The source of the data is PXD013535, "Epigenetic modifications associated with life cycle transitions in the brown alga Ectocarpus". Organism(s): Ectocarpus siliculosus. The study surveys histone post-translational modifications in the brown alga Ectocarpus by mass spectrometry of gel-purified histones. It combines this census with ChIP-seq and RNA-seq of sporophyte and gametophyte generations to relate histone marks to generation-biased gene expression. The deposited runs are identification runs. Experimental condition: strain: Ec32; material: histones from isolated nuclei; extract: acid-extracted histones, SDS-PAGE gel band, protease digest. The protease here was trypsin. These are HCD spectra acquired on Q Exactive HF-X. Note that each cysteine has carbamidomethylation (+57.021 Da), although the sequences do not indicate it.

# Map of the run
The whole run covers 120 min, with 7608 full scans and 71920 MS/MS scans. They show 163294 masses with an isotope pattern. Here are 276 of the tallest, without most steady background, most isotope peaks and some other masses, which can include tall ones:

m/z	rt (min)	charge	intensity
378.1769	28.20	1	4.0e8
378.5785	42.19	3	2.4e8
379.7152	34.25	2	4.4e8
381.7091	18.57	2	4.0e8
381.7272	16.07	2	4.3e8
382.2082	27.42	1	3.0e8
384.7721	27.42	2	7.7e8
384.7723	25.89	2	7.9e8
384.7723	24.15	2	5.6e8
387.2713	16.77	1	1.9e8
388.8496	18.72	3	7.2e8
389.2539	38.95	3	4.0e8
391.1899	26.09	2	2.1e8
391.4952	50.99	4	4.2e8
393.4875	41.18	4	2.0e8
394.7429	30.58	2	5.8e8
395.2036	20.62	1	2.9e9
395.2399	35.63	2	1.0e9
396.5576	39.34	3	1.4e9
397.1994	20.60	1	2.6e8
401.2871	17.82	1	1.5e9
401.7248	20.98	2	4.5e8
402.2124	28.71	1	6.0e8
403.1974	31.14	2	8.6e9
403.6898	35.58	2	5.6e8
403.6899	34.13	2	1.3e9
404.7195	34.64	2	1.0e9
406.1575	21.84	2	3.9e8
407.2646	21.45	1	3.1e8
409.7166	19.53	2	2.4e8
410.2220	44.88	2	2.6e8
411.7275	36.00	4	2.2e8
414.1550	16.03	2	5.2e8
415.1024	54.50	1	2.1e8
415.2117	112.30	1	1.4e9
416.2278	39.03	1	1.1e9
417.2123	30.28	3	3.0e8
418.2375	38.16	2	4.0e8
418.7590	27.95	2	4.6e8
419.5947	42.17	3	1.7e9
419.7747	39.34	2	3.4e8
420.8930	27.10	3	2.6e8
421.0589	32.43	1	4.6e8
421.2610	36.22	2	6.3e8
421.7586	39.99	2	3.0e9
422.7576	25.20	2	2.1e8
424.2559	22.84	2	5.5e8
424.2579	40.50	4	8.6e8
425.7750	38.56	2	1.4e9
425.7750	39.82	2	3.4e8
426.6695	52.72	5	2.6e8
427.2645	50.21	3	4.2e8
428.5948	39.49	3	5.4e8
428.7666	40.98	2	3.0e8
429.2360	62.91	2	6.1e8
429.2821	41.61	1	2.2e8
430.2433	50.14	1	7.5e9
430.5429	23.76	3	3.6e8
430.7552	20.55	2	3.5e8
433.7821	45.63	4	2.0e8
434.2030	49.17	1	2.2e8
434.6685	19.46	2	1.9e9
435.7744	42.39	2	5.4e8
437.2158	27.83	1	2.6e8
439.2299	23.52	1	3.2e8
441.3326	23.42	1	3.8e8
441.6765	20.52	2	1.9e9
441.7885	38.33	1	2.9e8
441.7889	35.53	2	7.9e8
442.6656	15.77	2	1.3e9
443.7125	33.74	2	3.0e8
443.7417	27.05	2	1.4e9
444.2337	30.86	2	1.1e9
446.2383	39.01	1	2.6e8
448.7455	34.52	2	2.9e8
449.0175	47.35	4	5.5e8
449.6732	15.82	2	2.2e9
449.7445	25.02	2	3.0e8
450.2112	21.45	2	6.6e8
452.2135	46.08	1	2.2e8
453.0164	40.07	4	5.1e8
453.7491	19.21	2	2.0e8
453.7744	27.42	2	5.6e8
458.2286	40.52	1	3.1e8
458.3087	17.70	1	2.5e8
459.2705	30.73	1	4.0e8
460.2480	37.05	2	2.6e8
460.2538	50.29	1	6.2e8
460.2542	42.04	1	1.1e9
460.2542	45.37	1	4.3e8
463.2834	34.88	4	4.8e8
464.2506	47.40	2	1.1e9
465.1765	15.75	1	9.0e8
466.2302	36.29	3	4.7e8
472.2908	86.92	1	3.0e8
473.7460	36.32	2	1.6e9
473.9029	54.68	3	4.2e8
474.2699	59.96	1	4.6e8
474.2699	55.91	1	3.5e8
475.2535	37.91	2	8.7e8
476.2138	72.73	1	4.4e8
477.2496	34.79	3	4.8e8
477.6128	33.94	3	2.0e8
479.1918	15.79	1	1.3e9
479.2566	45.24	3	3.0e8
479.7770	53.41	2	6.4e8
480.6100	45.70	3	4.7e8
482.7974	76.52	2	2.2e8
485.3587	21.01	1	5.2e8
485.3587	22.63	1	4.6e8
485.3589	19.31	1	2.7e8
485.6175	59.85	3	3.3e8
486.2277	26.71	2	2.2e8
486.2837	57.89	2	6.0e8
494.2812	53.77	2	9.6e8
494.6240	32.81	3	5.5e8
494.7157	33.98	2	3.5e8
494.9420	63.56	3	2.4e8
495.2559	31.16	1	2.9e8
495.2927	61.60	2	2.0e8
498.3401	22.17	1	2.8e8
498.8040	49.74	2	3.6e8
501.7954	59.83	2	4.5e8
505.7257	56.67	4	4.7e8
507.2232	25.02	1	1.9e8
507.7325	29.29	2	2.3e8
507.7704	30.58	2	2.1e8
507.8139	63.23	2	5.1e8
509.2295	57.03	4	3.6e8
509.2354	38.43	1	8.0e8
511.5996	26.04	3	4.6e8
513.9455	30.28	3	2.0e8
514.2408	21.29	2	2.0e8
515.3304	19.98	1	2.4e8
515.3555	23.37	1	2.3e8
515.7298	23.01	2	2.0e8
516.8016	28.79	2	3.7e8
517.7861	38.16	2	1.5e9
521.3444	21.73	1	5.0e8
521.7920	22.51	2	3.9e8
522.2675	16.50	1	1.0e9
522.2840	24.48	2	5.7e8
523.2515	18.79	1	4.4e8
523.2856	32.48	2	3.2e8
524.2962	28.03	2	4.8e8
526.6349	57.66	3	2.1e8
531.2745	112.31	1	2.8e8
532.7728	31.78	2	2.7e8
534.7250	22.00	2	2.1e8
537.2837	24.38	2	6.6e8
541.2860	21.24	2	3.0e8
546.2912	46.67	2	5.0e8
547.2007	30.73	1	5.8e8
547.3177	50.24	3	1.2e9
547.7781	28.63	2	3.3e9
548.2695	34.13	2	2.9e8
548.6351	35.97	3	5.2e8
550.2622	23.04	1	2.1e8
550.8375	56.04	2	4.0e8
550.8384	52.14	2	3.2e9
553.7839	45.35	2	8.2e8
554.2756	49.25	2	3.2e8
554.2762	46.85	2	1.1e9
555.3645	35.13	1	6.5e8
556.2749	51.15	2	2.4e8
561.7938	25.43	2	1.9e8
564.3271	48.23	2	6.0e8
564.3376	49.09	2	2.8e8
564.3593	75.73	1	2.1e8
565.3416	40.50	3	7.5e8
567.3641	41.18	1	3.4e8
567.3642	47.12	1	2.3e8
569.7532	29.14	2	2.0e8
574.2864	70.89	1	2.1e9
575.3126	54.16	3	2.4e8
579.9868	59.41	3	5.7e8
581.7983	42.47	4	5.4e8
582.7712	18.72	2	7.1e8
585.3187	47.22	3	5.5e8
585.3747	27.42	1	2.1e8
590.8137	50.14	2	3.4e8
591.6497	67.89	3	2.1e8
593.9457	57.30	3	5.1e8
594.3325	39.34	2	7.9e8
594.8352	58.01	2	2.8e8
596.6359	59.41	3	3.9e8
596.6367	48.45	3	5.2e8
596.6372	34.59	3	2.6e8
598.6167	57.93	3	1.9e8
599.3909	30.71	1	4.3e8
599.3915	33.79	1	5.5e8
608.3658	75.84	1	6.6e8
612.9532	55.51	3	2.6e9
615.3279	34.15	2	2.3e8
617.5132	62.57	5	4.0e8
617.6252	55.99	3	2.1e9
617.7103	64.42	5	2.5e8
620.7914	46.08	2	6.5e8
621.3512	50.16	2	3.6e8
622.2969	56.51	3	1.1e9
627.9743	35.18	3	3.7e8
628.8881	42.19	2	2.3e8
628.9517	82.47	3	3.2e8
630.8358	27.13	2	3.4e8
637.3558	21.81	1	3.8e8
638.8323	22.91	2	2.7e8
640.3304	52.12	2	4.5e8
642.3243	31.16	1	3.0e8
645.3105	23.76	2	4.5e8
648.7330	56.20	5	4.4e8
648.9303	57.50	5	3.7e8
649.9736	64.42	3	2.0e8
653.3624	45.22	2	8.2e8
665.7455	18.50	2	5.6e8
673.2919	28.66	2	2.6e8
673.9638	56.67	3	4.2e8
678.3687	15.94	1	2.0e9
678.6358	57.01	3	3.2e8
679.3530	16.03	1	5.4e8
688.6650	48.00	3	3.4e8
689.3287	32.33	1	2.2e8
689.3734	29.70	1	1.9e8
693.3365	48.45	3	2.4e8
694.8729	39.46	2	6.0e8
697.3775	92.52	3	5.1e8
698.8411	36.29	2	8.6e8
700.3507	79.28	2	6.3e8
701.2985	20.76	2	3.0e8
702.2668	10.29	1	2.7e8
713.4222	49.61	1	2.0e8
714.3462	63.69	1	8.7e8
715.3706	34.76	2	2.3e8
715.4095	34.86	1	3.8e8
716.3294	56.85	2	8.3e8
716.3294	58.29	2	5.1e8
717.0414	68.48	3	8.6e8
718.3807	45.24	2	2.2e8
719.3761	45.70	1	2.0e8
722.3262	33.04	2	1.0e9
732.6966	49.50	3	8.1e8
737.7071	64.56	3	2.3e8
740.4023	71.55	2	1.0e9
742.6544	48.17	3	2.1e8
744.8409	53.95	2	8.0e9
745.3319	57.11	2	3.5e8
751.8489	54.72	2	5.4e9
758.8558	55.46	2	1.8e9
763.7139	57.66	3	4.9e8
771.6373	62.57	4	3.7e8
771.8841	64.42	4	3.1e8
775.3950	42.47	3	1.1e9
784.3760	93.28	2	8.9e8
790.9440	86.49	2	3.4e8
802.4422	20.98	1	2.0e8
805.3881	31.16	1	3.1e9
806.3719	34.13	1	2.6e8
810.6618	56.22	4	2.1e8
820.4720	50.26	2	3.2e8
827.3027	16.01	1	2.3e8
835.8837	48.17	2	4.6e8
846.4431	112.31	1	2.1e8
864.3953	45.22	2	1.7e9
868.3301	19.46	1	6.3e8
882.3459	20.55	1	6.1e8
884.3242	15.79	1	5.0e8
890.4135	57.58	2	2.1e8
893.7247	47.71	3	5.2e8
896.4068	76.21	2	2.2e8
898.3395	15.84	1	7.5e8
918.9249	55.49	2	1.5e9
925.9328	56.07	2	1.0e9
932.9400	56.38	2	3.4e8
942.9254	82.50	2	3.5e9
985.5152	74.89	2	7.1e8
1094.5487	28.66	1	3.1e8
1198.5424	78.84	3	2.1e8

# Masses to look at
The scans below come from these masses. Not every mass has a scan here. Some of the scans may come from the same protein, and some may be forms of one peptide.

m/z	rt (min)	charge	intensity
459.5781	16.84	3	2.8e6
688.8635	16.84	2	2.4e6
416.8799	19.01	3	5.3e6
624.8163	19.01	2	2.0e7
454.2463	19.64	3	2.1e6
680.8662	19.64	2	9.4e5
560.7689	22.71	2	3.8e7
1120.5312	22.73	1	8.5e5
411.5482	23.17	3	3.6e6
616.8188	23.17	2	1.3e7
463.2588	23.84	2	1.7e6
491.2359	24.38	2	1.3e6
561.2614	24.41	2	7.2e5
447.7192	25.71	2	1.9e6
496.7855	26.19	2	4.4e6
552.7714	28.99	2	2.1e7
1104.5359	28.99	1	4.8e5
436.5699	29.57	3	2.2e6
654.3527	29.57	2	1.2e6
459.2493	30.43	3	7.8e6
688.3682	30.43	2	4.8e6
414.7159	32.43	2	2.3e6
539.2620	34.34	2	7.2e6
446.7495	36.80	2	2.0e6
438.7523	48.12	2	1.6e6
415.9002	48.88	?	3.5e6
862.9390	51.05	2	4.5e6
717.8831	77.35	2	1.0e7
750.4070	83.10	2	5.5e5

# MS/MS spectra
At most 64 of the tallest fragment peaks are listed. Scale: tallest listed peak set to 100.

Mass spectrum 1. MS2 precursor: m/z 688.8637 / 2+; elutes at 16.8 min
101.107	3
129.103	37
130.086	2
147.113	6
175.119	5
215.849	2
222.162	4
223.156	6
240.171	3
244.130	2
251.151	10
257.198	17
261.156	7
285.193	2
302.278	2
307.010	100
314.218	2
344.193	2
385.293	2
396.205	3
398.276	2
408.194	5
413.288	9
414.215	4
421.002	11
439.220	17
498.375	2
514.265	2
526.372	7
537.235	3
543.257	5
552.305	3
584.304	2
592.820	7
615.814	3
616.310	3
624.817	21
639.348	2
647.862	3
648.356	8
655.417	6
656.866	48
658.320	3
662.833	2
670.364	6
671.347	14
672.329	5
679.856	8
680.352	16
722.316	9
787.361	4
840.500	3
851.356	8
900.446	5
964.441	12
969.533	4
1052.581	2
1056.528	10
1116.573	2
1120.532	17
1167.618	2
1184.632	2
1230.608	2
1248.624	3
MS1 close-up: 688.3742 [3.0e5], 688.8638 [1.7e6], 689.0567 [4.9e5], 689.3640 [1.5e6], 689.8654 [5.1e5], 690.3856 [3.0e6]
Ion assignments: 147.113 -> y1; 261.156 -> y2; 408.194 -> y3; 537.235 -> y4; 722.316 -> y6; 851.356 -> y7; 964.441 -> y8; 1120.532 -> y10; 1248.624 -> y11; 624.817 -> y11(2+); 257.198 -> b2; 314.218 -> b3; 413.288 -> b4; 526.372 -> b5; 655.417 -> b6; 840.500 -> b8; 969.533 -> b9; 1116.573 -> b10; 1230.608 -> b11; 615.814 -> b11(2+); 129.103 -> y1-H2O; 130.086 -> y1-NH3; 244.130 -> y2-NH3; 344.193 -> y3-CH4SO; 658.320 -> y6-CH4SO; 787.361 -> y7-CH4SO; 900.446 -> y8-CH4SO; 1056.528 -> y10-CH4SO; 1184.632 -> y11-CH4SO; 592.820 -> y11-CH4SO(2+); 616.310 -> y11-NH3(2+); 240.171 -> b2-NH3; 1052.581 -> b10-CH4SO; 101.107 -> a1; 385.293 -> a4; 498.375 -> a5; 656.866 -> precursor-CH4SO(2+); 679.856 -> precursor-H2O(2+); 680.352 -> precursor-NH3(2+); 285.193 -> int KGV; 398.276 -> int KGVI
Candidates:
* KKGVIEGQEM[+15.9949]NK - secure
Protein: PSII 6.1 kDa protein (Esi_0476_0011, D7G2H7)

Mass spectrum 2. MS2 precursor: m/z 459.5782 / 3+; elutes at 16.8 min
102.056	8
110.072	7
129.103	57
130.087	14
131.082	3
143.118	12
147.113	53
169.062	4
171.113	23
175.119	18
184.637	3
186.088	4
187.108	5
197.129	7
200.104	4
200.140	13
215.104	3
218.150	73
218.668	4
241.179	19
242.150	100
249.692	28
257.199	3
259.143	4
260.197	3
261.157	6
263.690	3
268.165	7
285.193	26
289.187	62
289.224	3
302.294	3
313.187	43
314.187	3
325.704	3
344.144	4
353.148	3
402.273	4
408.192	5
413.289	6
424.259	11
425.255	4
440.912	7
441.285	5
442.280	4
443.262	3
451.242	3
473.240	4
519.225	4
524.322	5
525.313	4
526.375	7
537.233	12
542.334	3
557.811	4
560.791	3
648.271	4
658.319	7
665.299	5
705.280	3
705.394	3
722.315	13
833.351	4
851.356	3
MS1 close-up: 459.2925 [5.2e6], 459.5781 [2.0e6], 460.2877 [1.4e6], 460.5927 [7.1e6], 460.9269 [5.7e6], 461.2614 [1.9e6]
The same neutral mass as scan 1, in a different charge state and at about the same time. The peaks in common include scan 1's b4, b5, y1, y2, y3, y4, y6 and y7.
Ion assignments: 147.113 -> y1; 261.157 -> y2; 131.082 -> y2(2+); 408.192 -> y3; 537.233 -> y4; 665.299 -> y5; 722.315 -> y6; 851.356 -> y7; 257.199 -> b2; 129.103 -> b2(2+); 413.289 -> b4; 526.375 -> b5; 263.690 -> b5(2+); 130.087 -> y1-NH3; 473.240 -> y4-CH4SO; 519.225 -> y4-H2O; 648.271 -> y5-NH3; 658.319 -> y6-CH4SO; 705.280 -> y6-NH3; 353.148 -> y6-NH3(2+); 833.351 -> y7-H2O; 285.193 -> int KGV; 102.056 -> immonium E
Candidates:
* KKGVIEGQEM[+15.9949]NK - secure
Protein: PSII 6.1 kDa protein (Esi_0476_0011, D7G2H7)

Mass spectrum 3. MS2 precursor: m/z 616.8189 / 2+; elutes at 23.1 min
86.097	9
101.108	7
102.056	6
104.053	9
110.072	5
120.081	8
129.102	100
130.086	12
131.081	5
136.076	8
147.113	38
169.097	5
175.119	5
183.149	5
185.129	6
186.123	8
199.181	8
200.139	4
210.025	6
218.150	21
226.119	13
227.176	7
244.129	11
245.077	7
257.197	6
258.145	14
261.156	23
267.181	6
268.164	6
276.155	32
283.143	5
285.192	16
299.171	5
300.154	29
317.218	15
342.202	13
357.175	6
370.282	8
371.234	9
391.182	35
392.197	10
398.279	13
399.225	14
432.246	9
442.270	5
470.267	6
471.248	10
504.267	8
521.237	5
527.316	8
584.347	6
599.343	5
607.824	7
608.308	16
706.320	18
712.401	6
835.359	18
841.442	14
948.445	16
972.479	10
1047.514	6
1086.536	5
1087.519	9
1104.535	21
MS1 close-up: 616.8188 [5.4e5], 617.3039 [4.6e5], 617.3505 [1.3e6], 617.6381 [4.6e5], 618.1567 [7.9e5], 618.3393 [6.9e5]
Against scan 1, the neutral mass is about 144.09 Da lighter. Recurring here: scan 1's y1 and y2. Moved by the same mass: that scan's b10 to 972.479 (b9 here), b11 to 1086.536 (b10 here), y11 to 1104.535 (y10 here).
Ion assignments: 147.113 -> y1; 261.156 -> y2; 392.197 -> y3; 521.237 -> y4; 706.320 -> y6; 835.359 -> y7; 948.445 -> y8; 1047.514 -> y9; 1104.535 -> y10; 186.123 -> b2; 285.192 -> b3; 398.279 -> b4; 527.316 -> b5; 584.347 -> b6; 712.401 -> b7; 841.442 -> b8; 972.479 -> b9; 1086.536 -> b10; 129.102 -> y1-H2O; 130.086 -> y1-NH3; 244.129 -> y2-NH3; 1087.519 -> y10-NH3; 169.097 -> b2-NH3; 267.181 -> b3-H2O; 268.164 -> b3-NH3; 101.108 -> a1; 257.197 -> a3; 370.282 -> a4; 608.308 -> precursor-NH3(2+); 300.154 -> int IEG; 342.202 -> int VIE; 399.225 -> int GVIE; 86.097 -> immonium L/I; 102.056 -> immonium E; 104.053 -> immonium M
Candidates:
* KGVIEGQEMNK - secure
Protein: PSII 6.1 kDa protein (Esi_0476_0011, D7G2H7)

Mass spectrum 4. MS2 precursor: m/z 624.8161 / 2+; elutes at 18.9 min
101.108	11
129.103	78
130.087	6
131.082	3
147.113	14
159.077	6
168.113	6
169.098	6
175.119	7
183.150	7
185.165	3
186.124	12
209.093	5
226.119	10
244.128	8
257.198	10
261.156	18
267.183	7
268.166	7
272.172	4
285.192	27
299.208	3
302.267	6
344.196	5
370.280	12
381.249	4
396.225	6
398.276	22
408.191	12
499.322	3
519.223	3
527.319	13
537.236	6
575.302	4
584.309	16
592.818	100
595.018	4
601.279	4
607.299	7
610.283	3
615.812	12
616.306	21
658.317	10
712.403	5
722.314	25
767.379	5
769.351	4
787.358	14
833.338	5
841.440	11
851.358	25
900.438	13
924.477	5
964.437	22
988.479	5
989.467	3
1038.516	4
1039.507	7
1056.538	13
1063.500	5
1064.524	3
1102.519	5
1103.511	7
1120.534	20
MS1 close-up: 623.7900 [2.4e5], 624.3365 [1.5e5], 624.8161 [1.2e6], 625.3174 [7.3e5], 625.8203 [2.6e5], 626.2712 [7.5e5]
Against scan 3, the neutral mass is about 15.99 Da heavier. Shared peaks include that scan's b2, b3, b4, b5, b7, b8, y1 and y2. Shifted by that mass: that scan's b9 to 988.479, b10 to 1102.519, y3 to 408.191, y4 to 537.236, y6 to 722.314.
Ion assignments: 147.113 -> y1; 261.156 -> y2; 408.191 -> y3; 537.236 -> y4; 722.314 -> y6; 851.358 -> y7; 964.437 -> y8; 1063.500 -> y9; 1120.534 -> y10; 186.124 -> b2; 285.192 -> b3; 398.276 -> b4; 527.319 -> b5; 712.403 -> b7; 841.440 -> b8; 988.479 -> b9; 1102.519 -> b10; 129.103 -> y1-H2O; 130.087 -> y1-NH3; 244.128 -> y2-NH3; 344.196 -> y3-CH4SO; 519.223 -> y4-H2O; 658.317 -> y6-CH4SO; 787.358 -> y7-CH4SO; 833.338 -> y7-H2O; 900.438 -> y8-CH4SO; 1056.538 -> y10-CH4SO; 1103.511 -> y10-NH3; 168.113 -> b2-H2O; 169.098 -> b2-NH3; 267.183 -> b3-H2O; 268.166 -> b3-NH3; 381.249 -> b4-NH3; 924.477 -> b9-CH4SO; 1038.516 -> b10-CH4SO; 101.108 -> a1; 257.198 -> a3; 370.280 -> a4; 499.322 -> a5; 592.818 -> precursor-CH4SO(2+); 615.812 -> precursor-H2O(2+); 616.306 -> precursor-NH3(2+)
Candidates:
* KGVIEGQEM[+15.9949]NK - secure
Protein: PSII 6.1 kDa protein (Esi_0476_0011, D7G2H7)

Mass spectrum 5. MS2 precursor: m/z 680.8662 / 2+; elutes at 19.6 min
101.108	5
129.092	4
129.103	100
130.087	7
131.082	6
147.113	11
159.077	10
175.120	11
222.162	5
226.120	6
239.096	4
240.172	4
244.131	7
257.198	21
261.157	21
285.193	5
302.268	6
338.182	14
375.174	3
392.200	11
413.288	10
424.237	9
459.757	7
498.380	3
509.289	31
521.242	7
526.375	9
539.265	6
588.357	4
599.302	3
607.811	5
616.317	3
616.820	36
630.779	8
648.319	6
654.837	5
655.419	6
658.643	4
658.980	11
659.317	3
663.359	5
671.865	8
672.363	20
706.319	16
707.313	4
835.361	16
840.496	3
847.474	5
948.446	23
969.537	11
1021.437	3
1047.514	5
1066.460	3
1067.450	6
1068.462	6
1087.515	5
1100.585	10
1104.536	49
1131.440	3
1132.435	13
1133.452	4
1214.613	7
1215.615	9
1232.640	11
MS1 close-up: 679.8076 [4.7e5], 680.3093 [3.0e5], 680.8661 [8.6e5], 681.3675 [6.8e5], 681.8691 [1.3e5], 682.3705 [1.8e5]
Against scan 2, the neutral mass is about 15.99 Da lighter. Recurring here: scan 2's b2, b4, b5, y1 and y2. Shifted by that mass: that scan's y3 to 392.200, y4 to 521.242, y6 to 706.319, y7 to 835.361.
Ion assignments: 147.113 -> y1; 261.157 -> y2; 392.200 -> y3; 521.242 -> y4; 706.319 -> y6; 835.361 -> y7; 948.446 -> y8; 1047.514 -> y9; 1104.536 -> y10; 1232.640 -> y11; 616.820 -> y11(2+); 257.198 -> b2; 413.288 -> b4; 526.375 -> b5; 655.419 -> b6; 840.496 -> b8; 969.537 -> b9; 1100.585 -> b10; 1214.613 -> b11; 607.811 -> b11(2+); 129.103 -> y1-H2O; 130.087 -> y1-NH3; 244.131 -> y2-NH3; 375.174 -> y3-NH3; 1087.515 -> y10-NH3; 1215.615 -> y11-NH3; 240.172 -> b2-NH3; 599.302 -> b11-NH3(2+); 101.108 -> a1; 498.380 -> a5; 671.865 -> precursor-H2O(2+); 672.363 -> precursor-NH3(2+); 285.193 -> int KGV
Candidates:
* KKGVIEGQEMNK - secure
Protein: PSII 6.1 kDa protein (Esi_0476_0011, D7G2H7)

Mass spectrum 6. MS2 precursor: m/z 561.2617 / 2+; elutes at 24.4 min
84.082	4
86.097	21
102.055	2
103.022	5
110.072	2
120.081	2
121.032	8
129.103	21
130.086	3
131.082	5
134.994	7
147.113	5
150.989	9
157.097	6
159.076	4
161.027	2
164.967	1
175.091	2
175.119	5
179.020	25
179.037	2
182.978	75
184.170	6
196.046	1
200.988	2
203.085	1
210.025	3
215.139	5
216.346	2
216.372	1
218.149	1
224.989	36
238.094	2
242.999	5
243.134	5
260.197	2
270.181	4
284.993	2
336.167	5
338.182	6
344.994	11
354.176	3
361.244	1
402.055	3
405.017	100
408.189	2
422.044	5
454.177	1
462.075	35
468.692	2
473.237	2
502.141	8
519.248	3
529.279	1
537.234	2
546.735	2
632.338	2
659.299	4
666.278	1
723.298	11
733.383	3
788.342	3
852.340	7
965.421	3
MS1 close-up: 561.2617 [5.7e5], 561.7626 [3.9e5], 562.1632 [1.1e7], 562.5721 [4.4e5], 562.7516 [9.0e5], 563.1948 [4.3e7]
Relative to scan 4, the neutral mass is about 127.11 Da lighter. Recurring here: scan 4's y1, y3 and y4.
Ion assignments: 147.113 -> y1; 408.189 -> y3; 537.234 -> y4; 666.278 -> y5; 723.298 -> y6; 852.340 -> y7; 965.421 -> y8; 157.097 -> b2; 270.181 -> b3; 130.086 -> y1-NH3; 473.237 -> y4-CH4SO; 659.299 -> y6-CH4SO; 788.342 -> y7-CH4SO; 129.103 -> a2; 84.082 -> immonium K-NH3; 86.097 -> immonium L/I; 102.055 -> immonium E
Candidates:
* GVIEGQ[+0.9840]EM[+15.9949]NK - probable
Protein: PSII 6.1 kDa protein (Esi_0476_0011, D7G2H7)

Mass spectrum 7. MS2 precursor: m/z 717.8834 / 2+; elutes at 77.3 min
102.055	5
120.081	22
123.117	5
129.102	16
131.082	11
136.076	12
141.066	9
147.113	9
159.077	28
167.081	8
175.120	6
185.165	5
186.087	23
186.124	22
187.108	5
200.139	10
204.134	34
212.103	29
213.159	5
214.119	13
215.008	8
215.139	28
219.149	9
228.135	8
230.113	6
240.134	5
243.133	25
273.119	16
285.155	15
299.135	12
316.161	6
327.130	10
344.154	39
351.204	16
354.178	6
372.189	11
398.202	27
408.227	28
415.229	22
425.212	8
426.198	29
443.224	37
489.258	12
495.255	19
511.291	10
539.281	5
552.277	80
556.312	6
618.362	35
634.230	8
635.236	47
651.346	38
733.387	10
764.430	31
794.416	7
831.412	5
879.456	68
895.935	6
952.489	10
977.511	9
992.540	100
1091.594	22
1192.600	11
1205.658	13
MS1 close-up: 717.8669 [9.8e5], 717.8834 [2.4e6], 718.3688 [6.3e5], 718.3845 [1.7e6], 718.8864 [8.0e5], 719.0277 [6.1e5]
Ion assignments: 147.113 -> y1; 204.134 -> y2; 351.204 -> y3; 408.227 -> y4; 495.255 -> y5; 552.277 -> y6; 651.346 -> y7; 764.430 -> y8; 879.456 -> y9; 992.540 -> y10; 1205.658 -> y12; 159.077 -> b2; 230.113 -> b3; 344.154 -> b4; 443.224 -> b5; 556.312 -> b6; 129.102 -> y1-H2O; 186.124 -> y2-H2O; 187.108 -> y2-NH3; 141.066 -> b2-H2O; 212.103 -> b3-H2O; 327.130 -> b4-NH3; 425.212 -> b5-H2O; 426.198 -> b5-NH3; 539.281 -> b6-NH3; 131.082 -> a2; 316.161 -> a4; 415.229 -> a5; 185.165 -> int VL-CO; 186.087 -> int AN; 213.159 -> int VL; 214.119 -> int NV; 273.119 -> int SAN; 285.155 -> int ANV; 372.189 -> int SANV; 120.081 -> immonium F
Candidates:
* ASANVLDLVGSGFGK - secure
Protein: Uncharacterized protein (Esi_0008_0242, D7G778)

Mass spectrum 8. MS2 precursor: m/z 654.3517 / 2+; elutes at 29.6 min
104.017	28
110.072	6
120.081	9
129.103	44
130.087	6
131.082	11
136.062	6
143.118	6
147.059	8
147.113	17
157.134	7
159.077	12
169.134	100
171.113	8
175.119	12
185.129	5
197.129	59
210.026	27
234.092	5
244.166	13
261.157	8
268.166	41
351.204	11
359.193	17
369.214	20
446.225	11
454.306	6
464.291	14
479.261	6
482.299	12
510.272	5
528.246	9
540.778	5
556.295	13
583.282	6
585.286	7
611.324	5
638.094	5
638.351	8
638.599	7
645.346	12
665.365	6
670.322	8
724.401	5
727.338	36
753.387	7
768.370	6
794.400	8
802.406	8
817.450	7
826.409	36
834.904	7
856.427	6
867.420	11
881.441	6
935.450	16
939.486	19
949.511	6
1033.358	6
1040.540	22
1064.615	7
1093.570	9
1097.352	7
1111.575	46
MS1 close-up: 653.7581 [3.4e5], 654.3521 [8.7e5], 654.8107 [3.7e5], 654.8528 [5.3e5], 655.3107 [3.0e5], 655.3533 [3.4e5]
Ion assignments: 147.113 -> y1; 359.193 -> y3; 446.225 -> y4; 583.282 -> y5; 670.322 -> y6; 727.338 -> y7; 826.409 -> y8; 939.486 -> y9; 1040.540 -> y10; 1111.575 -> y11; 556.295 -> y11(2+); 197.129 -> b2; 268.166 -> b3; 369.214 -> b4; 482.299 -> b5; 949.511 -> b10; 129.103 -> y1-H2O; 130.087 -> y1-NH3; 1093.570 -> y11-H2O; 351.204 -> b4-H2O; 464.291 -> b5-H2O; 169.134 -> a2; 454.306 -> a5; 645.346 -> precursor-H2O(2+); 143.118 -> int VA-CO; 171.113 -> int VA; 110.072 -> immonium H
Candidates:
* PVATLVGSHSPDK - secure
Protein: Uncharacterized protein (Esi_0008_0242, D7G778)

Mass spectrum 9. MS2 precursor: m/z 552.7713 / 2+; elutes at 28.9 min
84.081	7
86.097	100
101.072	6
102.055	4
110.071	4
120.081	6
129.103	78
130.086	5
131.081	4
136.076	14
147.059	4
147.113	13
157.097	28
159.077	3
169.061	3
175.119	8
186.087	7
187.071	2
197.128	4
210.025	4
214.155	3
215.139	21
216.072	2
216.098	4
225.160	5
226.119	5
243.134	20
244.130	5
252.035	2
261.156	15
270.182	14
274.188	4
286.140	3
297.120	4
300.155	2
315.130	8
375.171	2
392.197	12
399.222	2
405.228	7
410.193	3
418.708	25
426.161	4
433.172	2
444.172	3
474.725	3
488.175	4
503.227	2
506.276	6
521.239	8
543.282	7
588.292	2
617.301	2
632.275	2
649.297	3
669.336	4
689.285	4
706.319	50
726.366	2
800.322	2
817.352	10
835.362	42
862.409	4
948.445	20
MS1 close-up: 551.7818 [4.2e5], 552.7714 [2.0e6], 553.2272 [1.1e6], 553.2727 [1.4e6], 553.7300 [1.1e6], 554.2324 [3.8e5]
Relative to scan 3, the neutral mass is about 128.10 Da lighter. Shared peaks include that scan's y1, y2, y3, y4, y6, y7 and y8. Shifted by that mass: scan 3's b3 to 157.097 (b2 here), b4 to 270.182 (b3 here), b5 to 399.222 (b4 here).
Ion assignments: 147.113 -> y1; 261.156 -> y2; 392.197 -> y3; 521.239 -> y4; 649.297 -> y5; 706.319 -> y6; 835.362 -> y7; 948.445 -> y8; 474.725 -> y8(2+); 157.097 -> b2; 270.182 -> b3; 399.222 -> b4; 130.086 -> y1-NH3; 244.130 -> y2-NH3; 375.171 -> y3-NH3; 503.227 -> y4-H2O; 632.275 -> y5-NH3; 817.352 -> y7-H2O; 129.103 -> a2; 159.077 -> int EG-CO; 169.061 -> int EG-H2O; 186.087 -> int GQ; 187.071 -> int EG; 215.139 -> int IE-CO; 243.134 -> int IE; 297.120 -> int EGQ-H2O; 300.155 -> int IEG; 315.130 -> int EGQ; 444.172 -> int EGQE; 84.081 -> immonium K-NH3; 86.097 -> immonium L/I; 101.072 -> immonium Q; 102.055 -> immonium E
Candidates:
* GVIEGQEMNK - secure
Protein: PSII 6.1 kDa protein (Esi_0476_0011, D7G2H7)

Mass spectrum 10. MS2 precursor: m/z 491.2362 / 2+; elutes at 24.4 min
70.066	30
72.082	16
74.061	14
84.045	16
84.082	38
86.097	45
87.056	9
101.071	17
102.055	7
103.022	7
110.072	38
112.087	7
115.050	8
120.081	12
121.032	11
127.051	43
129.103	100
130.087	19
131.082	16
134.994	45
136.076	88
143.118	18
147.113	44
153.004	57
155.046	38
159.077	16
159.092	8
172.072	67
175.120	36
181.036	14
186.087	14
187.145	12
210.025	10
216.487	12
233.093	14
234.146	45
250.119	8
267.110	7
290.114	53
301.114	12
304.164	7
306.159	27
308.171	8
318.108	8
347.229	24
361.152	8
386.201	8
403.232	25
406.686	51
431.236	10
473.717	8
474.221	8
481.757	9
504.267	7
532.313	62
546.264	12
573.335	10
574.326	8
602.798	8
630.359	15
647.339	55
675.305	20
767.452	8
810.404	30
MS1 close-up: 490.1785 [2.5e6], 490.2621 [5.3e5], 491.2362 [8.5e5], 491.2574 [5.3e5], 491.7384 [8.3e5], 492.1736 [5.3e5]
Ion assignments: 147.113 -> y1; 234.146 -> y2; 347.229 -> y3; 532.313 -> y5; 647.339 -> y6; 810.404 -> y7; 172.072 -> b2; 129.103 -> y1-H2O; 130.087 -> y1-NH3; 155.046 -> b2-NH3; 318.108 -> b3-NH3; 301.114 -> int DGQ; 84.045 -> immonium Q-NH3; 84.082 -> immonium K-NH3; 86.097 -> immonium L/I; 87.056 -> immonium N; 101.071 -> immonium Q; 136.076 -> immonium Y
Candidates:
* GNYDGQLSK - secure
Protein: Uncharacterized protein (Esi_0008_0242, D7G778)

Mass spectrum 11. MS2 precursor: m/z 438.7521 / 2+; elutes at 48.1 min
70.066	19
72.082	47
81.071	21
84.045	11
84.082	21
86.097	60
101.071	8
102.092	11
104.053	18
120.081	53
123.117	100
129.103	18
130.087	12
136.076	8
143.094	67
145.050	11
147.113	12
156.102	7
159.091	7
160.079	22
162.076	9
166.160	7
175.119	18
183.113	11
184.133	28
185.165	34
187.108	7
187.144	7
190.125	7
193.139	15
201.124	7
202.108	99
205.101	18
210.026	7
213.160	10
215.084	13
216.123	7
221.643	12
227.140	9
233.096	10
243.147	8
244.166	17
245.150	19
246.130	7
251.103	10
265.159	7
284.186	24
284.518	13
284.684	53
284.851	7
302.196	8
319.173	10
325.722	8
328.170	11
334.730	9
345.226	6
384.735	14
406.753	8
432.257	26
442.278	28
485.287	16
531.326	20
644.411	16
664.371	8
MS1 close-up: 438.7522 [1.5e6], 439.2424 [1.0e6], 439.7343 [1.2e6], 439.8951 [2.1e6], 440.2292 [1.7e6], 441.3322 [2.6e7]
Ion assignments: 175.119 -> y1; 319.173 -> y3; 432.257 -> y4; 531.326 -> y5; 644.411 -> y6; 233.096 -> b2; 215.084 -> b2-H2O; 328.170 -> b3-H2O; 205.101 -> a2; 72.082 -> immonium V; 86.097 -> immonium L/I; 104.053 -> immonium M
Candidates:
* MTLVLSGR - secure
Protein: Uncharacterized protein (Esi_0008_0242, D7G778)

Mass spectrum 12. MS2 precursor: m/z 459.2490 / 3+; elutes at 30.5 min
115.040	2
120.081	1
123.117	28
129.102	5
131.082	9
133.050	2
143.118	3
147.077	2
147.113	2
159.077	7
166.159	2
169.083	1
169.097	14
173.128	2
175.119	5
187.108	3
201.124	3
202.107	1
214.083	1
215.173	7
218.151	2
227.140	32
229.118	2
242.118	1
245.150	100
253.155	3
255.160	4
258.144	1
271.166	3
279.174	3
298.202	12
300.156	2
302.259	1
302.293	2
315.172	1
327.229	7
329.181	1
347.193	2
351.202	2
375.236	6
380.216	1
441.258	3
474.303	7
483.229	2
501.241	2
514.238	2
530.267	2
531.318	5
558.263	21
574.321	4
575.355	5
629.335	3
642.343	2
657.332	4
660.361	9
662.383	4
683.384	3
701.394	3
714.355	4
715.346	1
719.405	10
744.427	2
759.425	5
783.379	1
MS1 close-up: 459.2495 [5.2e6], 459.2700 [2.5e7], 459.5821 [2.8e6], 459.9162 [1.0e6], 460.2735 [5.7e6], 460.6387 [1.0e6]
Ion assignments: 175.119 -> y1; 375.236 -> y3; 474.303 -> y4; 575.355 -> y5; 662.383 -> y6; 719.405 -> y7; 501.241 -> b5; 558.263 -> b6; 657.332 -> b7; 714.355 -> b8; 279.174 -> y5-H2O(2+); 701.394 -> y7-H2O; 351.202 -> y7-H2O(2+); 483.229 -> b5-H2O; 242.118 -> b5-H2O(2+); 783.379 -> b9-H2O; 530.267 -> a6; 629.335 -> a7; 258.144 -> int TGV
Candidates:
* RGEGTGVGSTVSLR - secure
Protein: Uncharacterized protein (Esi_0008_0242, D7G778)

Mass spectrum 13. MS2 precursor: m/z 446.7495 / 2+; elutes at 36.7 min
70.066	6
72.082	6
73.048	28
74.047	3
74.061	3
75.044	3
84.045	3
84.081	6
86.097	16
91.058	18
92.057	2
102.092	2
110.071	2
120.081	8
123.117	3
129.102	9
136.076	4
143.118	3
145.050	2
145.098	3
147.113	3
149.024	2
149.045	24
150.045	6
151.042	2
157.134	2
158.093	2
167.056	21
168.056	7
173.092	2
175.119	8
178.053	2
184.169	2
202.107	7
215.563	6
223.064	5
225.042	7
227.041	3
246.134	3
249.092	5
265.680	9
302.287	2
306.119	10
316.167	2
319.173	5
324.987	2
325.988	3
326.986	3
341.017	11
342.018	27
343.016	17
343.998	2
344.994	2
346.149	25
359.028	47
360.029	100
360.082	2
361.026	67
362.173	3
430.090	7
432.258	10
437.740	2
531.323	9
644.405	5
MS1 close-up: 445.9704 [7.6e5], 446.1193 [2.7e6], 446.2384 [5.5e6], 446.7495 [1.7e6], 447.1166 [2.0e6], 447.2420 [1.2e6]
Compared with scan 11, this peptide measures about 15.99 Da heavier. The peaks in common include that scan's y1, y3, y4, y5 and y6. Shifted by that mass: that scan's b2 to 249.092.
Ion assignments: 175.119 -> y1; 319.173 -> y3; 432.258 -> y4; 531.323 -> y5; 644.405 -> y6; 249.092 -> b2; 362.173 -> b3; 158.093 -> y1-NH3; 437.740 -> precursor-H2O(2+); 72.082 -> immonium V; 74.061 -> immonium T; 86.097 -> immonium L/I
Candidates:
* M[+15.9949]TLVLSGR - probable
Protein: Uncharacterized protein (Esi_0008_0242, D7G778)

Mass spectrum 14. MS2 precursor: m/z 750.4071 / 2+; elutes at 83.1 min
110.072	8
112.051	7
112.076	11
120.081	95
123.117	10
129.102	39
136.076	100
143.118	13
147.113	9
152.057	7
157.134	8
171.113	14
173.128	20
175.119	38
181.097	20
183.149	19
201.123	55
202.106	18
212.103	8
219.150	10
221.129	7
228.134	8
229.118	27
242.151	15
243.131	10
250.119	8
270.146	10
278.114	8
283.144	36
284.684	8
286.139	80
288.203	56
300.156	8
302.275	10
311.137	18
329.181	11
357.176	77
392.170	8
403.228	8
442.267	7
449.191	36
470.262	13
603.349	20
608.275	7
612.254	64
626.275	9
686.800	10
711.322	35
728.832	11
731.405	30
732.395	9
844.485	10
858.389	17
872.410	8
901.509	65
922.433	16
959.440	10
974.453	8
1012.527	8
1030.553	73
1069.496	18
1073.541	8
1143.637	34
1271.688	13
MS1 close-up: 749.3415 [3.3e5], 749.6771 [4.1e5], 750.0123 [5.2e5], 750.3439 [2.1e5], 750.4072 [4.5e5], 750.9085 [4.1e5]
Ion assignments: 175.119 -> y1; 288.203 -> y2; 403.228 -> y3; 603.349 -> y5; 731.405 -> y6; 844.485 -> y7; 901.509 -> y8; 1030.553 -> y9; 1143.637 -> y10; 1271.688 -> y12; 229.118 -> b2; 286.139 -> b3; 357.176 -> b4; 470.262 -> b5; 201.123 -> a2; 329.181 -> a4; 442.267 -> a5; 143.118 -> int LG-CO; 171.113 -> int LG; 242.151 -> int IQ; 243.131 -> int IE; 300.156 -> int IEG
Candidates:
* DLGAIEGIQSLDIR - secure
Protein: Uncharacterized protein (Esi_0008_0242, D7G778)

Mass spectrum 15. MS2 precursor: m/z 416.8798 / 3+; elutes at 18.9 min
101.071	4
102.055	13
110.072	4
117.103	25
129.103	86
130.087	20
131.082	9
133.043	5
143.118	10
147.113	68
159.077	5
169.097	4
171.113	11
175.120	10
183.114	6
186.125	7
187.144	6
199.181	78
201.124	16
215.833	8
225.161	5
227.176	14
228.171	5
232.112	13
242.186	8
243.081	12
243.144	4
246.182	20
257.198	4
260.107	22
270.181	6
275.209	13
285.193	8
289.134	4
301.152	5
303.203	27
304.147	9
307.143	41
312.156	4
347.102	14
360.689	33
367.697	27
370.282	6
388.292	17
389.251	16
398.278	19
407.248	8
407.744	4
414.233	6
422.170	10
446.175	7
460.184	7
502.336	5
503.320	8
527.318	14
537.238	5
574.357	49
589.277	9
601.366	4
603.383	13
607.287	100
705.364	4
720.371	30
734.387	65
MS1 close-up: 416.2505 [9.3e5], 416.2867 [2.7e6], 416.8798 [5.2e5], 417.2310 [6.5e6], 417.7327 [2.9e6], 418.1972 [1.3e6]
The same neutral mass as scan 4, at another charge and at about the same time. Recurring here: scan 4's b2, b3, b4, b5, y1 and y4.
Ion assignments: 147.113 -> y1; 131.082 -> y2(2+); 537.238 -> y4; 186.125 -> b2; 285.193 -> b3; 398.278 -> b4; 527.318 -> b5; 129.103 -> y1-H2O; 130.087 -> y1-NH3; 243.144 -> y2-H2O; 169.097 -> b2-NH3; 257.198 -> a3; 370.282 -> a4; 101.071 -> immonium Q; 102.055 -> immonium E
Candidates:
* KGVIEGQEM[+15.9949]NK - probable
Protein: PSII 6.1 kDa protein (Esi_0476_0011, D7G2H7)

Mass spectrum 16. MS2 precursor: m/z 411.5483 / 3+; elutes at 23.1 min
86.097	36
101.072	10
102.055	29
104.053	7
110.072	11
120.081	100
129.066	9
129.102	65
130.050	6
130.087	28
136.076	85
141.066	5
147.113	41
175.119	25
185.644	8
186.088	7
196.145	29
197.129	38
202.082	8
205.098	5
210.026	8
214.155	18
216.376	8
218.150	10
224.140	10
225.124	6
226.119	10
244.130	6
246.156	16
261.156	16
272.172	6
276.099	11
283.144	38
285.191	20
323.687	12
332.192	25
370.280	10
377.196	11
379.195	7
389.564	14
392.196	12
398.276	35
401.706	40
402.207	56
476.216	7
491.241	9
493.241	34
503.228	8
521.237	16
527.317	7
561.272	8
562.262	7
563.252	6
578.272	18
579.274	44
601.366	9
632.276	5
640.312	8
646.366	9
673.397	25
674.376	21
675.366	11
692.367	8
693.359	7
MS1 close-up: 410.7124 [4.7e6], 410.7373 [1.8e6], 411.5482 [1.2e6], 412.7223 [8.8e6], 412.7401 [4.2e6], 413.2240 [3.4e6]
The same neutral mass as scan 3, at another charge and at about the same time. Recurring here: that scan's b3, b4, b5, y1, y2, y3 and y4.
Ion assignments: 147.113 -> y1; 261.156 -> y2; 392.196 -> y3; 521.237 -> y4; 285.191 -> b3; 398.276 -> b4; 527.317 -> b5; 129.102 -> y1-H2O; 130.087 -> y1-NH3; 244.130 -> y2-NH3; 503.228 -> y4-H2O; 632.276 -> y5-NH3; 370.280 -> a4; 86.097 -> immonium L/I; 101.072 -> immonium Q; 102.055 -> immonium E; 104.053 -> immonium M
Candidates:
* KGVIEGQEMNK - secure
Protein: PSII 6.1 kDa protein (Esi_0476_0011, D7G2H7)

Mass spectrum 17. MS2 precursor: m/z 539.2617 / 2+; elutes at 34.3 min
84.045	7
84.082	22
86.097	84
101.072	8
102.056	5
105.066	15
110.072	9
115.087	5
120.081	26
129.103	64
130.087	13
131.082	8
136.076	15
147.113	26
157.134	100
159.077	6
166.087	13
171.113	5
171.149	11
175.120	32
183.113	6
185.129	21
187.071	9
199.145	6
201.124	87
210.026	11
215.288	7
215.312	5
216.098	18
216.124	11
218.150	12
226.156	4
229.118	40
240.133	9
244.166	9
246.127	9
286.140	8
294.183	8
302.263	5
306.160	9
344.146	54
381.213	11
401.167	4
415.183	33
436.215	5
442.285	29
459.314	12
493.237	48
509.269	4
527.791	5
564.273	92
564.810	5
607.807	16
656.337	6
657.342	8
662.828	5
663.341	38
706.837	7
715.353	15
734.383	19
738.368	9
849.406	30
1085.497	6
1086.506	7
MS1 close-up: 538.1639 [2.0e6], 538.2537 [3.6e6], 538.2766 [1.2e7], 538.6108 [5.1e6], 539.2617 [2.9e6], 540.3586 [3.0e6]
Ion assignments: 175.120 -> y1; 436.215 -> y4; 493.237 -> y5; 564.273 -> y6; 663.341 -> y7; 734.383 -> y8; 849.406 -> y9; 229.118 -> b2; 344.146 -> b3; 415.183 -> b4; 201.124 -> a2; 159.077 -> int DA-CO; 171.113 -> int AV; 187.071 -> int DA; 216.098 -> int AGS; 286.140 -> int DAV; 86.097 -> immonium L/I
Candidates:
* DLDAVAGSSSR - secure
Protein: Uncharacterized protein (Esi_0008_0242, D7G778)

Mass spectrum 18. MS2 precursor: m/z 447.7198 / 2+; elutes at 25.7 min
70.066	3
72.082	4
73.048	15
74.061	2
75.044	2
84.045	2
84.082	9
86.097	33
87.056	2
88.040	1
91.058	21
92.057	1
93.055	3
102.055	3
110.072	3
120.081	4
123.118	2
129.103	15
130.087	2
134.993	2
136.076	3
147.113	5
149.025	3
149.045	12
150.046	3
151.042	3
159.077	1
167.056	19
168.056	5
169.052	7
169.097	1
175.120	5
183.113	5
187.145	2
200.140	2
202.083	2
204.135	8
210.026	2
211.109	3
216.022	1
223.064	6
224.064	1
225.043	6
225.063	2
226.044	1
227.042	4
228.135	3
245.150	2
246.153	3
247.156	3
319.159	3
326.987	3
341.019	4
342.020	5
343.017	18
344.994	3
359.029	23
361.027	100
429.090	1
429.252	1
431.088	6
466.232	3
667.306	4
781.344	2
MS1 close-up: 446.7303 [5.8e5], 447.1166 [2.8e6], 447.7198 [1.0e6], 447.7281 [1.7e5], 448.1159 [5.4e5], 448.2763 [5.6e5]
Ion assignments: 147.113 -> y1; 204.135 -> y2; 319.159 -> y3; 466.232 -> y4; 667.306 -> y6; 781.344 -> y7; 228.135 -> b2; 129.103 -> y1-H2O; 130.087 -> y1-NH3; 211.109 -> b2-NH3; 200.140 -> a2; 84.082 -> immonium K-NH3; 86.097 -> immonium L/I; 87.056 -> immonium N; 88.040 -> immonium D; 120.081 -> immonium F
Candidates:
* LNSNFDGK - secure
Protein: Uncharacterized protein (Esi_0008_0242, D7G778)

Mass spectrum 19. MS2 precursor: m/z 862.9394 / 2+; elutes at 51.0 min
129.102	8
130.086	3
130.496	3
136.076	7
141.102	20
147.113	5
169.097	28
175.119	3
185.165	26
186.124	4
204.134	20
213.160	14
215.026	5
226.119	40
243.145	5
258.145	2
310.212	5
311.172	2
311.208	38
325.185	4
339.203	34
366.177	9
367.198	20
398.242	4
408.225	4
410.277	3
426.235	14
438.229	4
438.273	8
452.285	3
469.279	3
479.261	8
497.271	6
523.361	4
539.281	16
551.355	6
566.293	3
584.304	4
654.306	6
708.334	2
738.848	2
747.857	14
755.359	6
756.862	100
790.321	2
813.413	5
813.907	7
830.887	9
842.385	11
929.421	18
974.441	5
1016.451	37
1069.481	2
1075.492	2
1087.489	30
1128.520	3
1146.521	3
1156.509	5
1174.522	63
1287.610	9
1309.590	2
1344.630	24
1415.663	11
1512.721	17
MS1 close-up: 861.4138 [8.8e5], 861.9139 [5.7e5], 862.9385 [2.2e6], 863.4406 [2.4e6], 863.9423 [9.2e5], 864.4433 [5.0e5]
Ion assignments: 147.113 -> y1; 204.134 -> y2; 367.198 -> y3; 539.281 -> y5; 654.306 -> y6; 755.359 -> y7; 842.385 -> y8; 929.421 -> y9; 1016.451 -> y10; 1087.489 -> y11; 1174.522 -> y12; 1287.610 -> y13; 1344.630 -> y14; 1415.663 -> y15; 708.334 -> y15(2+); 1512.721 -> y16; 756.862 -> y16(2+); 813.413 -> y17(2+); 213.160 -> b2; 310.212 -> b3; 438.273 -> b5; 551.355 -> b6; 129.102 -> y1-H2O; 130.086 -> y1-NH3; 186.124 -> y2-H2O; 1069.481 -> y11-H2O; 1156.509 -> y12-H2O; 747.857 -> y16-H2O(2+); 185.165 -> a2; 410.277 -> a5; 523.361 -> a6; 141.102 -> int PA-CO; 169.097 -> int PA; 226.119 -> int PAG; 258.145 -> int GLS; 339.203 -> int LPAG; 426.235 -> int PAGLS; 497.271 -> int PAGLSA; 136.076 -> immonium Y
Candidates:
* VLPAGLSASSSTDTAYGK - secure
Protein: Uncharacterized protein (Esi_0008_0242, D7G778)

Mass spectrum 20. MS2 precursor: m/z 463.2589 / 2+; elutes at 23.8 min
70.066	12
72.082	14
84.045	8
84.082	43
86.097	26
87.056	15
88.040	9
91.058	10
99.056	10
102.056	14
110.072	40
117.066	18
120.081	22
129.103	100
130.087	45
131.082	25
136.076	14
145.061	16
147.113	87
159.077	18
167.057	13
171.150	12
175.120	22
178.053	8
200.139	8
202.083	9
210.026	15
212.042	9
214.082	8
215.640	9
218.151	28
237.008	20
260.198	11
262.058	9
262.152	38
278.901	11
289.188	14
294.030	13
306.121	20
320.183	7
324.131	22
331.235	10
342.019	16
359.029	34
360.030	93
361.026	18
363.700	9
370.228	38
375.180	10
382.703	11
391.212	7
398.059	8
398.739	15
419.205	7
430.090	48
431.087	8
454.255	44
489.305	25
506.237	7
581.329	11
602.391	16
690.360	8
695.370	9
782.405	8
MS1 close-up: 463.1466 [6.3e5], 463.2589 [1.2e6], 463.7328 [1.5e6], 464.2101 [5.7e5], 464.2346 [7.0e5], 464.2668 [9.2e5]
Ion assignments: 147.113 -> y1; 218.151 -> y2; 289.188 -> y3; 489.305 -> y5; 602.391 -> y6; 370.228 -> y7(2+); 398.739 -> y8(2+); 324.131 -> b3; 129.103 -> y1-H2O; 130.087 -> y1-NH3; 200.139 -> y2-H2O; 306.121 -> b3-H2O; 419.205 -> b4-H2O; 506.237 -> b5-H2O; 690.360 -> b7-H2O; 102.056 -> a1; 159.077 -> a2; 454.255 -> precursor-H2O(2+); 84.045 -> immonium E-H2O; 84.082 -> immonium K-NH3; 86.097 -> immonium L/I; 110.072 -> immonium H
Candidates:
* EGHLSIAAK - secure
Protein: Uncharacterized protein (Esi_0008_0242, D7G778)
Likely also present: GSSNSYAIK (2+, m/z 463.73): 145.061 -> b2; 260.198 -> y2; 331.235 -> y3; 581.329 -> y5; 695.370 -> y6; 782.405 -> y7

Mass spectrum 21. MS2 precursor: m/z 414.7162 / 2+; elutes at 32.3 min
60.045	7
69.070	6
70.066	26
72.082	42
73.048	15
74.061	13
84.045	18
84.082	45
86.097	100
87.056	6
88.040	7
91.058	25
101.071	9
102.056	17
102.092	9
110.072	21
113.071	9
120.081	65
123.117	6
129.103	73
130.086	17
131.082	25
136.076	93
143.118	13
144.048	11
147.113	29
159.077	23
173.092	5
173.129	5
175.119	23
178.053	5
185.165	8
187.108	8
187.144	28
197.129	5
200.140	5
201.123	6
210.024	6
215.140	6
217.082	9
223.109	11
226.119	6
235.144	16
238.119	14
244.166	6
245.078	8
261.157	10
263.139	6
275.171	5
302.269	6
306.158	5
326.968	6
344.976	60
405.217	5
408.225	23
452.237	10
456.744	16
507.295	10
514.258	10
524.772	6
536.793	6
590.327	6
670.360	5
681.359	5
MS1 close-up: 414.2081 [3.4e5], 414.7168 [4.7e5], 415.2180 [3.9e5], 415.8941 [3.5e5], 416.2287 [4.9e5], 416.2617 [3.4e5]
Ion assignments: 147.113 -> y1; 261.157 -> y2; 408.225 -> y3; 507.295 -> y4; 670.360 -> y5; 159.077 -> b2; 129.103 -> y1-H2O; 130.086 -> y1-NH3; 131.082 -> a2; 60.045 -> immonium S; 72.082 -> immonium V; 84.082 -> immonium K-NH3; 87.056 -> immonium N; 120.081 -> immonium F; 136.076 -> immonium Y
Candidates:
* ASYVFNK - secure
Protein: Uncharacterized protein (Esi_0008_0242, D7G778)

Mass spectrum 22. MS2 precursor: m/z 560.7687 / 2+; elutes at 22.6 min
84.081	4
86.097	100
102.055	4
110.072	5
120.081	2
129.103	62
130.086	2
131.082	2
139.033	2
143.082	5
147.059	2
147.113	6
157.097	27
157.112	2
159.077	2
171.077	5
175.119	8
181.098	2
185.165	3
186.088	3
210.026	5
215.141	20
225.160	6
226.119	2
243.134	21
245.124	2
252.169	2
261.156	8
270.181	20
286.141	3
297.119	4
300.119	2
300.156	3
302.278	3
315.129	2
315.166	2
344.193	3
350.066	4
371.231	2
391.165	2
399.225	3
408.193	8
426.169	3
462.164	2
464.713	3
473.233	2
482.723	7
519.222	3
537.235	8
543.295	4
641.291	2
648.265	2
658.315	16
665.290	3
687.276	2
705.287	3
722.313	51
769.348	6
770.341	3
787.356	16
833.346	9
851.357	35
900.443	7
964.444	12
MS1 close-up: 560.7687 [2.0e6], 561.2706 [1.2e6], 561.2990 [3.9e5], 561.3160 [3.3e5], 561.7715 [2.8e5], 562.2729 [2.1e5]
Relative to scan 6, this peptide measures about 0.99 Da lighter. Recurring here: scan 6's b2, b3, y1, y3 and y4. Shifted by that mass: that scan's y5 to 665.290, y6 to 722.313, y7 to 851.357, y8 to 964.444.
Ion assignments: 147.113 -> y1; 261.156 -> y2; 408.193 -> y3; 537.235 -> y4; 665.290 -> y5; 722.313 -> y6; 851.357 -> y7; 964.444 -> y8; 482.723 -> y8(2+); 157.097 -> b2; 270.181 -> b3; 399.225 -> b4; 130.086 -> y1-NH3; 344.193 -> y3-CH4SO; 391.165 -> y3-NH3; 473.233 -> y4-CH4SO; 519.222 -> y4-H2O; 648.265 -> y5-NH3; 658.315 -> y6-CH4SO; 705.287 -> y6-NH3; 787.356 -> y7-CH4SO; 833.346 -> y7-H2O; 900.443 -> y8-CH4SO; 252.169 -> b3-H2O; 129.103 -> a2; 371.231 -> a4; 186.088 -> int GQ; 215.141 -> int IE-CO; 243.134 -> int IE; 297.119 -> int EGQ-H2O; 300.156 -> int IEG; 315.129 -> int EGQ; 462.164 -> int GQEM[+15.9949]; 84.081 -> immonium K-NH3; 86.097 -> immonium L/I; 102.055 -> immonium E
Candidates:
* GVIEGQEM[+15.9949]NK - secure
Protein: PSII 6.1 kDa protein (Esi_0476_0011, D7G2H7)

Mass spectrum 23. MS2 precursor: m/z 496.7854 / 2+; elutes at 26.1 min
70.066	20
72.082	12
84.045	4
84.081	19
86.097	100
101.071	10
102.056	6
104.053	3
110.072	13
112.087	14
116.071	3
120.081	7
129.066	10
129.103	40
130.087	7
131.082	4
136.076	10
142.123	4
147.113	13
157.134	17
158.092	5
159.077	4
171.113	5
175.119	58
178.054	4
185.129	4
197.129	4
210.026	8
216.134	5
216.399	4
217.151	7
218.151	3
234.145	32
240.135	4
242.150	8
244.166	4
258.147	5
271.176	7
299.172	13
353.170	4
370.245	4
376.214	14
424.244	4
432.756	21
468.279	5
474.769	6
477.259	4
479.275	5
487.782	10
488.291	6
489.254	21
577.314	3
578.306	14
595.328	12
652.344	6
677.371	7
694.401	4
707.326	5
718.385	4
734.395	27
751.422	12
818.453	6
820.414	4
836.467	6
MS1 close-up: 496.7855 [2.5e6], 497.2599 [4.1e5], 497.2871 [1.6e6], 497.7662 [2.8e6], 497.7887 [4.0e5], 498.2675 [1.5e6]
Ion assignments: 175.119 -> y1; 595.328 -> y4; 694.401 -> y5; 751.422 -> y6; 376.214 -> y6(2+); 432.756 -> y7(2+); 468.279 -> y8(2+); 129.066 -> b2; 242.150 -> b3; 299.172 -> b4; 818.453 -> b8; 158.092 -> y1-NH3; 477.259 -> y3-NH3; 578.306 -> y4-NH3; 677.371 -> y5-NH3; 734.395 -> y6-NH3; 424.244 -> y7-NH3(2+); 101.071 -> a2; 271.176 -> a4; 487.782 -> precursor-H2O(2+); 157.134 -> int AI-CO; 171.113 -> int IG; 185.129 -> int AI; 240.135 -> int GVT-H2O; 258.147 -> int GVT; 72.082 -> immonium V; 86.097 -> immonium L/I; 112.087 -> immonium R-NH3; 136.076 -> immonium Y
Candidates:
* GAIGVTYRR - secure
Protein: Uncharacterized protein (Esi_0008_0242, D7G778)

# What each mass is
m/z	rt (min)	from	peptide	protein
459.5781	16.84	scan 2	KKGVIEGQEM[+15.9949]NK	PSII 6.1 kDa protein (D7G2H7)
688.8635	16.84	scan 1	KKGVIEGQEM[+15.9949]NK	PSII 6.1 kDa protein (D7G2H7)
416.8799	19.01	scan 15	KGVIEGQEM[+15.9949]NK	PSII 6.1 kDa protein (D7G2H7)
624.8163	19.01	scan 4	KGVIEGQEM[+15.9949]NK	PSII 6.1 kDa protein (D7G2H7)
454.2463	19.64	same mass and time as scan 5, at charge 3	KKGVIEGQEMNK	PSII 6.1 kDa protein (D7G2H7)
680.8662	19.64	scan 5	KKGVIEGQEMNK	PSII 6.1 kDa protein (D7G2H7)
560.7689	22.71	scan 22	GVIEGQEM[+15.9949]NK	PSII 6.1 kDa protein (D7G2H7)
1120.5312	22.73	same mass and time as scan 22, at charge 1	GVIEGQEM[+15.9949]NK	PSII 6.1 kDa protein (D7G2H7)
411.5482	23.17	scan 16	KGVIEGQEMNK	PSII 6.1 kDa protein (D7G2H7)
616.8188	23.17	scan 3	KGVIEGQEMNK	PSII 6.1 kDa protein (D7G2H7)
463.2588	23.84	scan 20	EGHLSIAAK	Uncharacterized protein (D7G778)
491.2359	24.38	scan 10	GNYDGQLSK	Uncharacterized protein (D7G778)
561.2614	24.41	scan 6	GVIEGQ[+0.9840]EM[+15.9949]NK	PSII 6.1 kDa protein (D7G2H7)
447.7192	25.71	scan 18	LNSNFDGK	Uncharacterized protein (D7G778)
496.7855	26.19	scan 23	GAIGVTYRR	Uncharacterized protein (D7G778)
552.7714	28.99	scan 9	GVIEGQEMNK	PSII 6.1 kDa protein (D7G2H7)
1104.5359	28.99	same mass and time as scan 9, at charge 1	GVIEGQEMNK	PSII 6.1 kDa protein (D7G2H7)
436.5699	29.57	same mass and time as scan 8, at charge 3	PVATLVGSHSPDK	Uncharacterized protein (D7G778)
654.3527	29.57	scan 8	PVATLVGSHSPDK	Uncharacterized protein (D7G778)
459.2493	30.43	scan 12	RGEGTGVGSTVSLR	Uncharacterized protein (D7G778)
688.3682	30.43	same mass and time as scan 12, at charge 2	RGEGTGVGSTVSLR	Uncharacterized protein (D7G778)
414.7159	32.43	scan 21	ASYVFNK	Uncharacterized protein (D7G778)
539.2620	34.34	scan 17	DLDAVAGSSSR	Uncharacterized protein (D7G778)
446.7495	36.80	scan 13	M[+15.9949]TLVLSGR	Uncharacterized protein (D7G778)
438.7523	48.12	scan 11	MTLVLSGR	Uncharacterized protein (D7G778)
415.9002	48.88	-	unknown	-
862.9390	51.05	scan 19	VLPAGLSASSSTDTAYGK	Uncharacterized protein (D7G778)
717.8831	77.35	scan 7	ASANVLDLVGSGFGK	Uncharacterized protein (D7G778)
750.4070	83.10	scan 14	DLGAIEGIQSLDIR	Uncharacterized protein (D7G778)

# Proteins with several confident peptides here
- Scans 1, 2, 3, 4, 5, 6, 9, 15, 16 and 22: 3 peptides of PSII 6.1 kDa protein (Esi_0476_0011, D7G2H7). These scans cover residues 116-127 of its 127 residues.
- Scans 7, 8, 10, 11, 12, 13, 14, 17, 18, 19, 20, 21 and 23: 12 peptides of Uncharacterized protein (Esi_0008_0242, D7G778). These scans cover residues 36-58, 64-70, 73-90, 166-182, 191-203, 209-243, 265-272 and 278-291 of its 297 residues.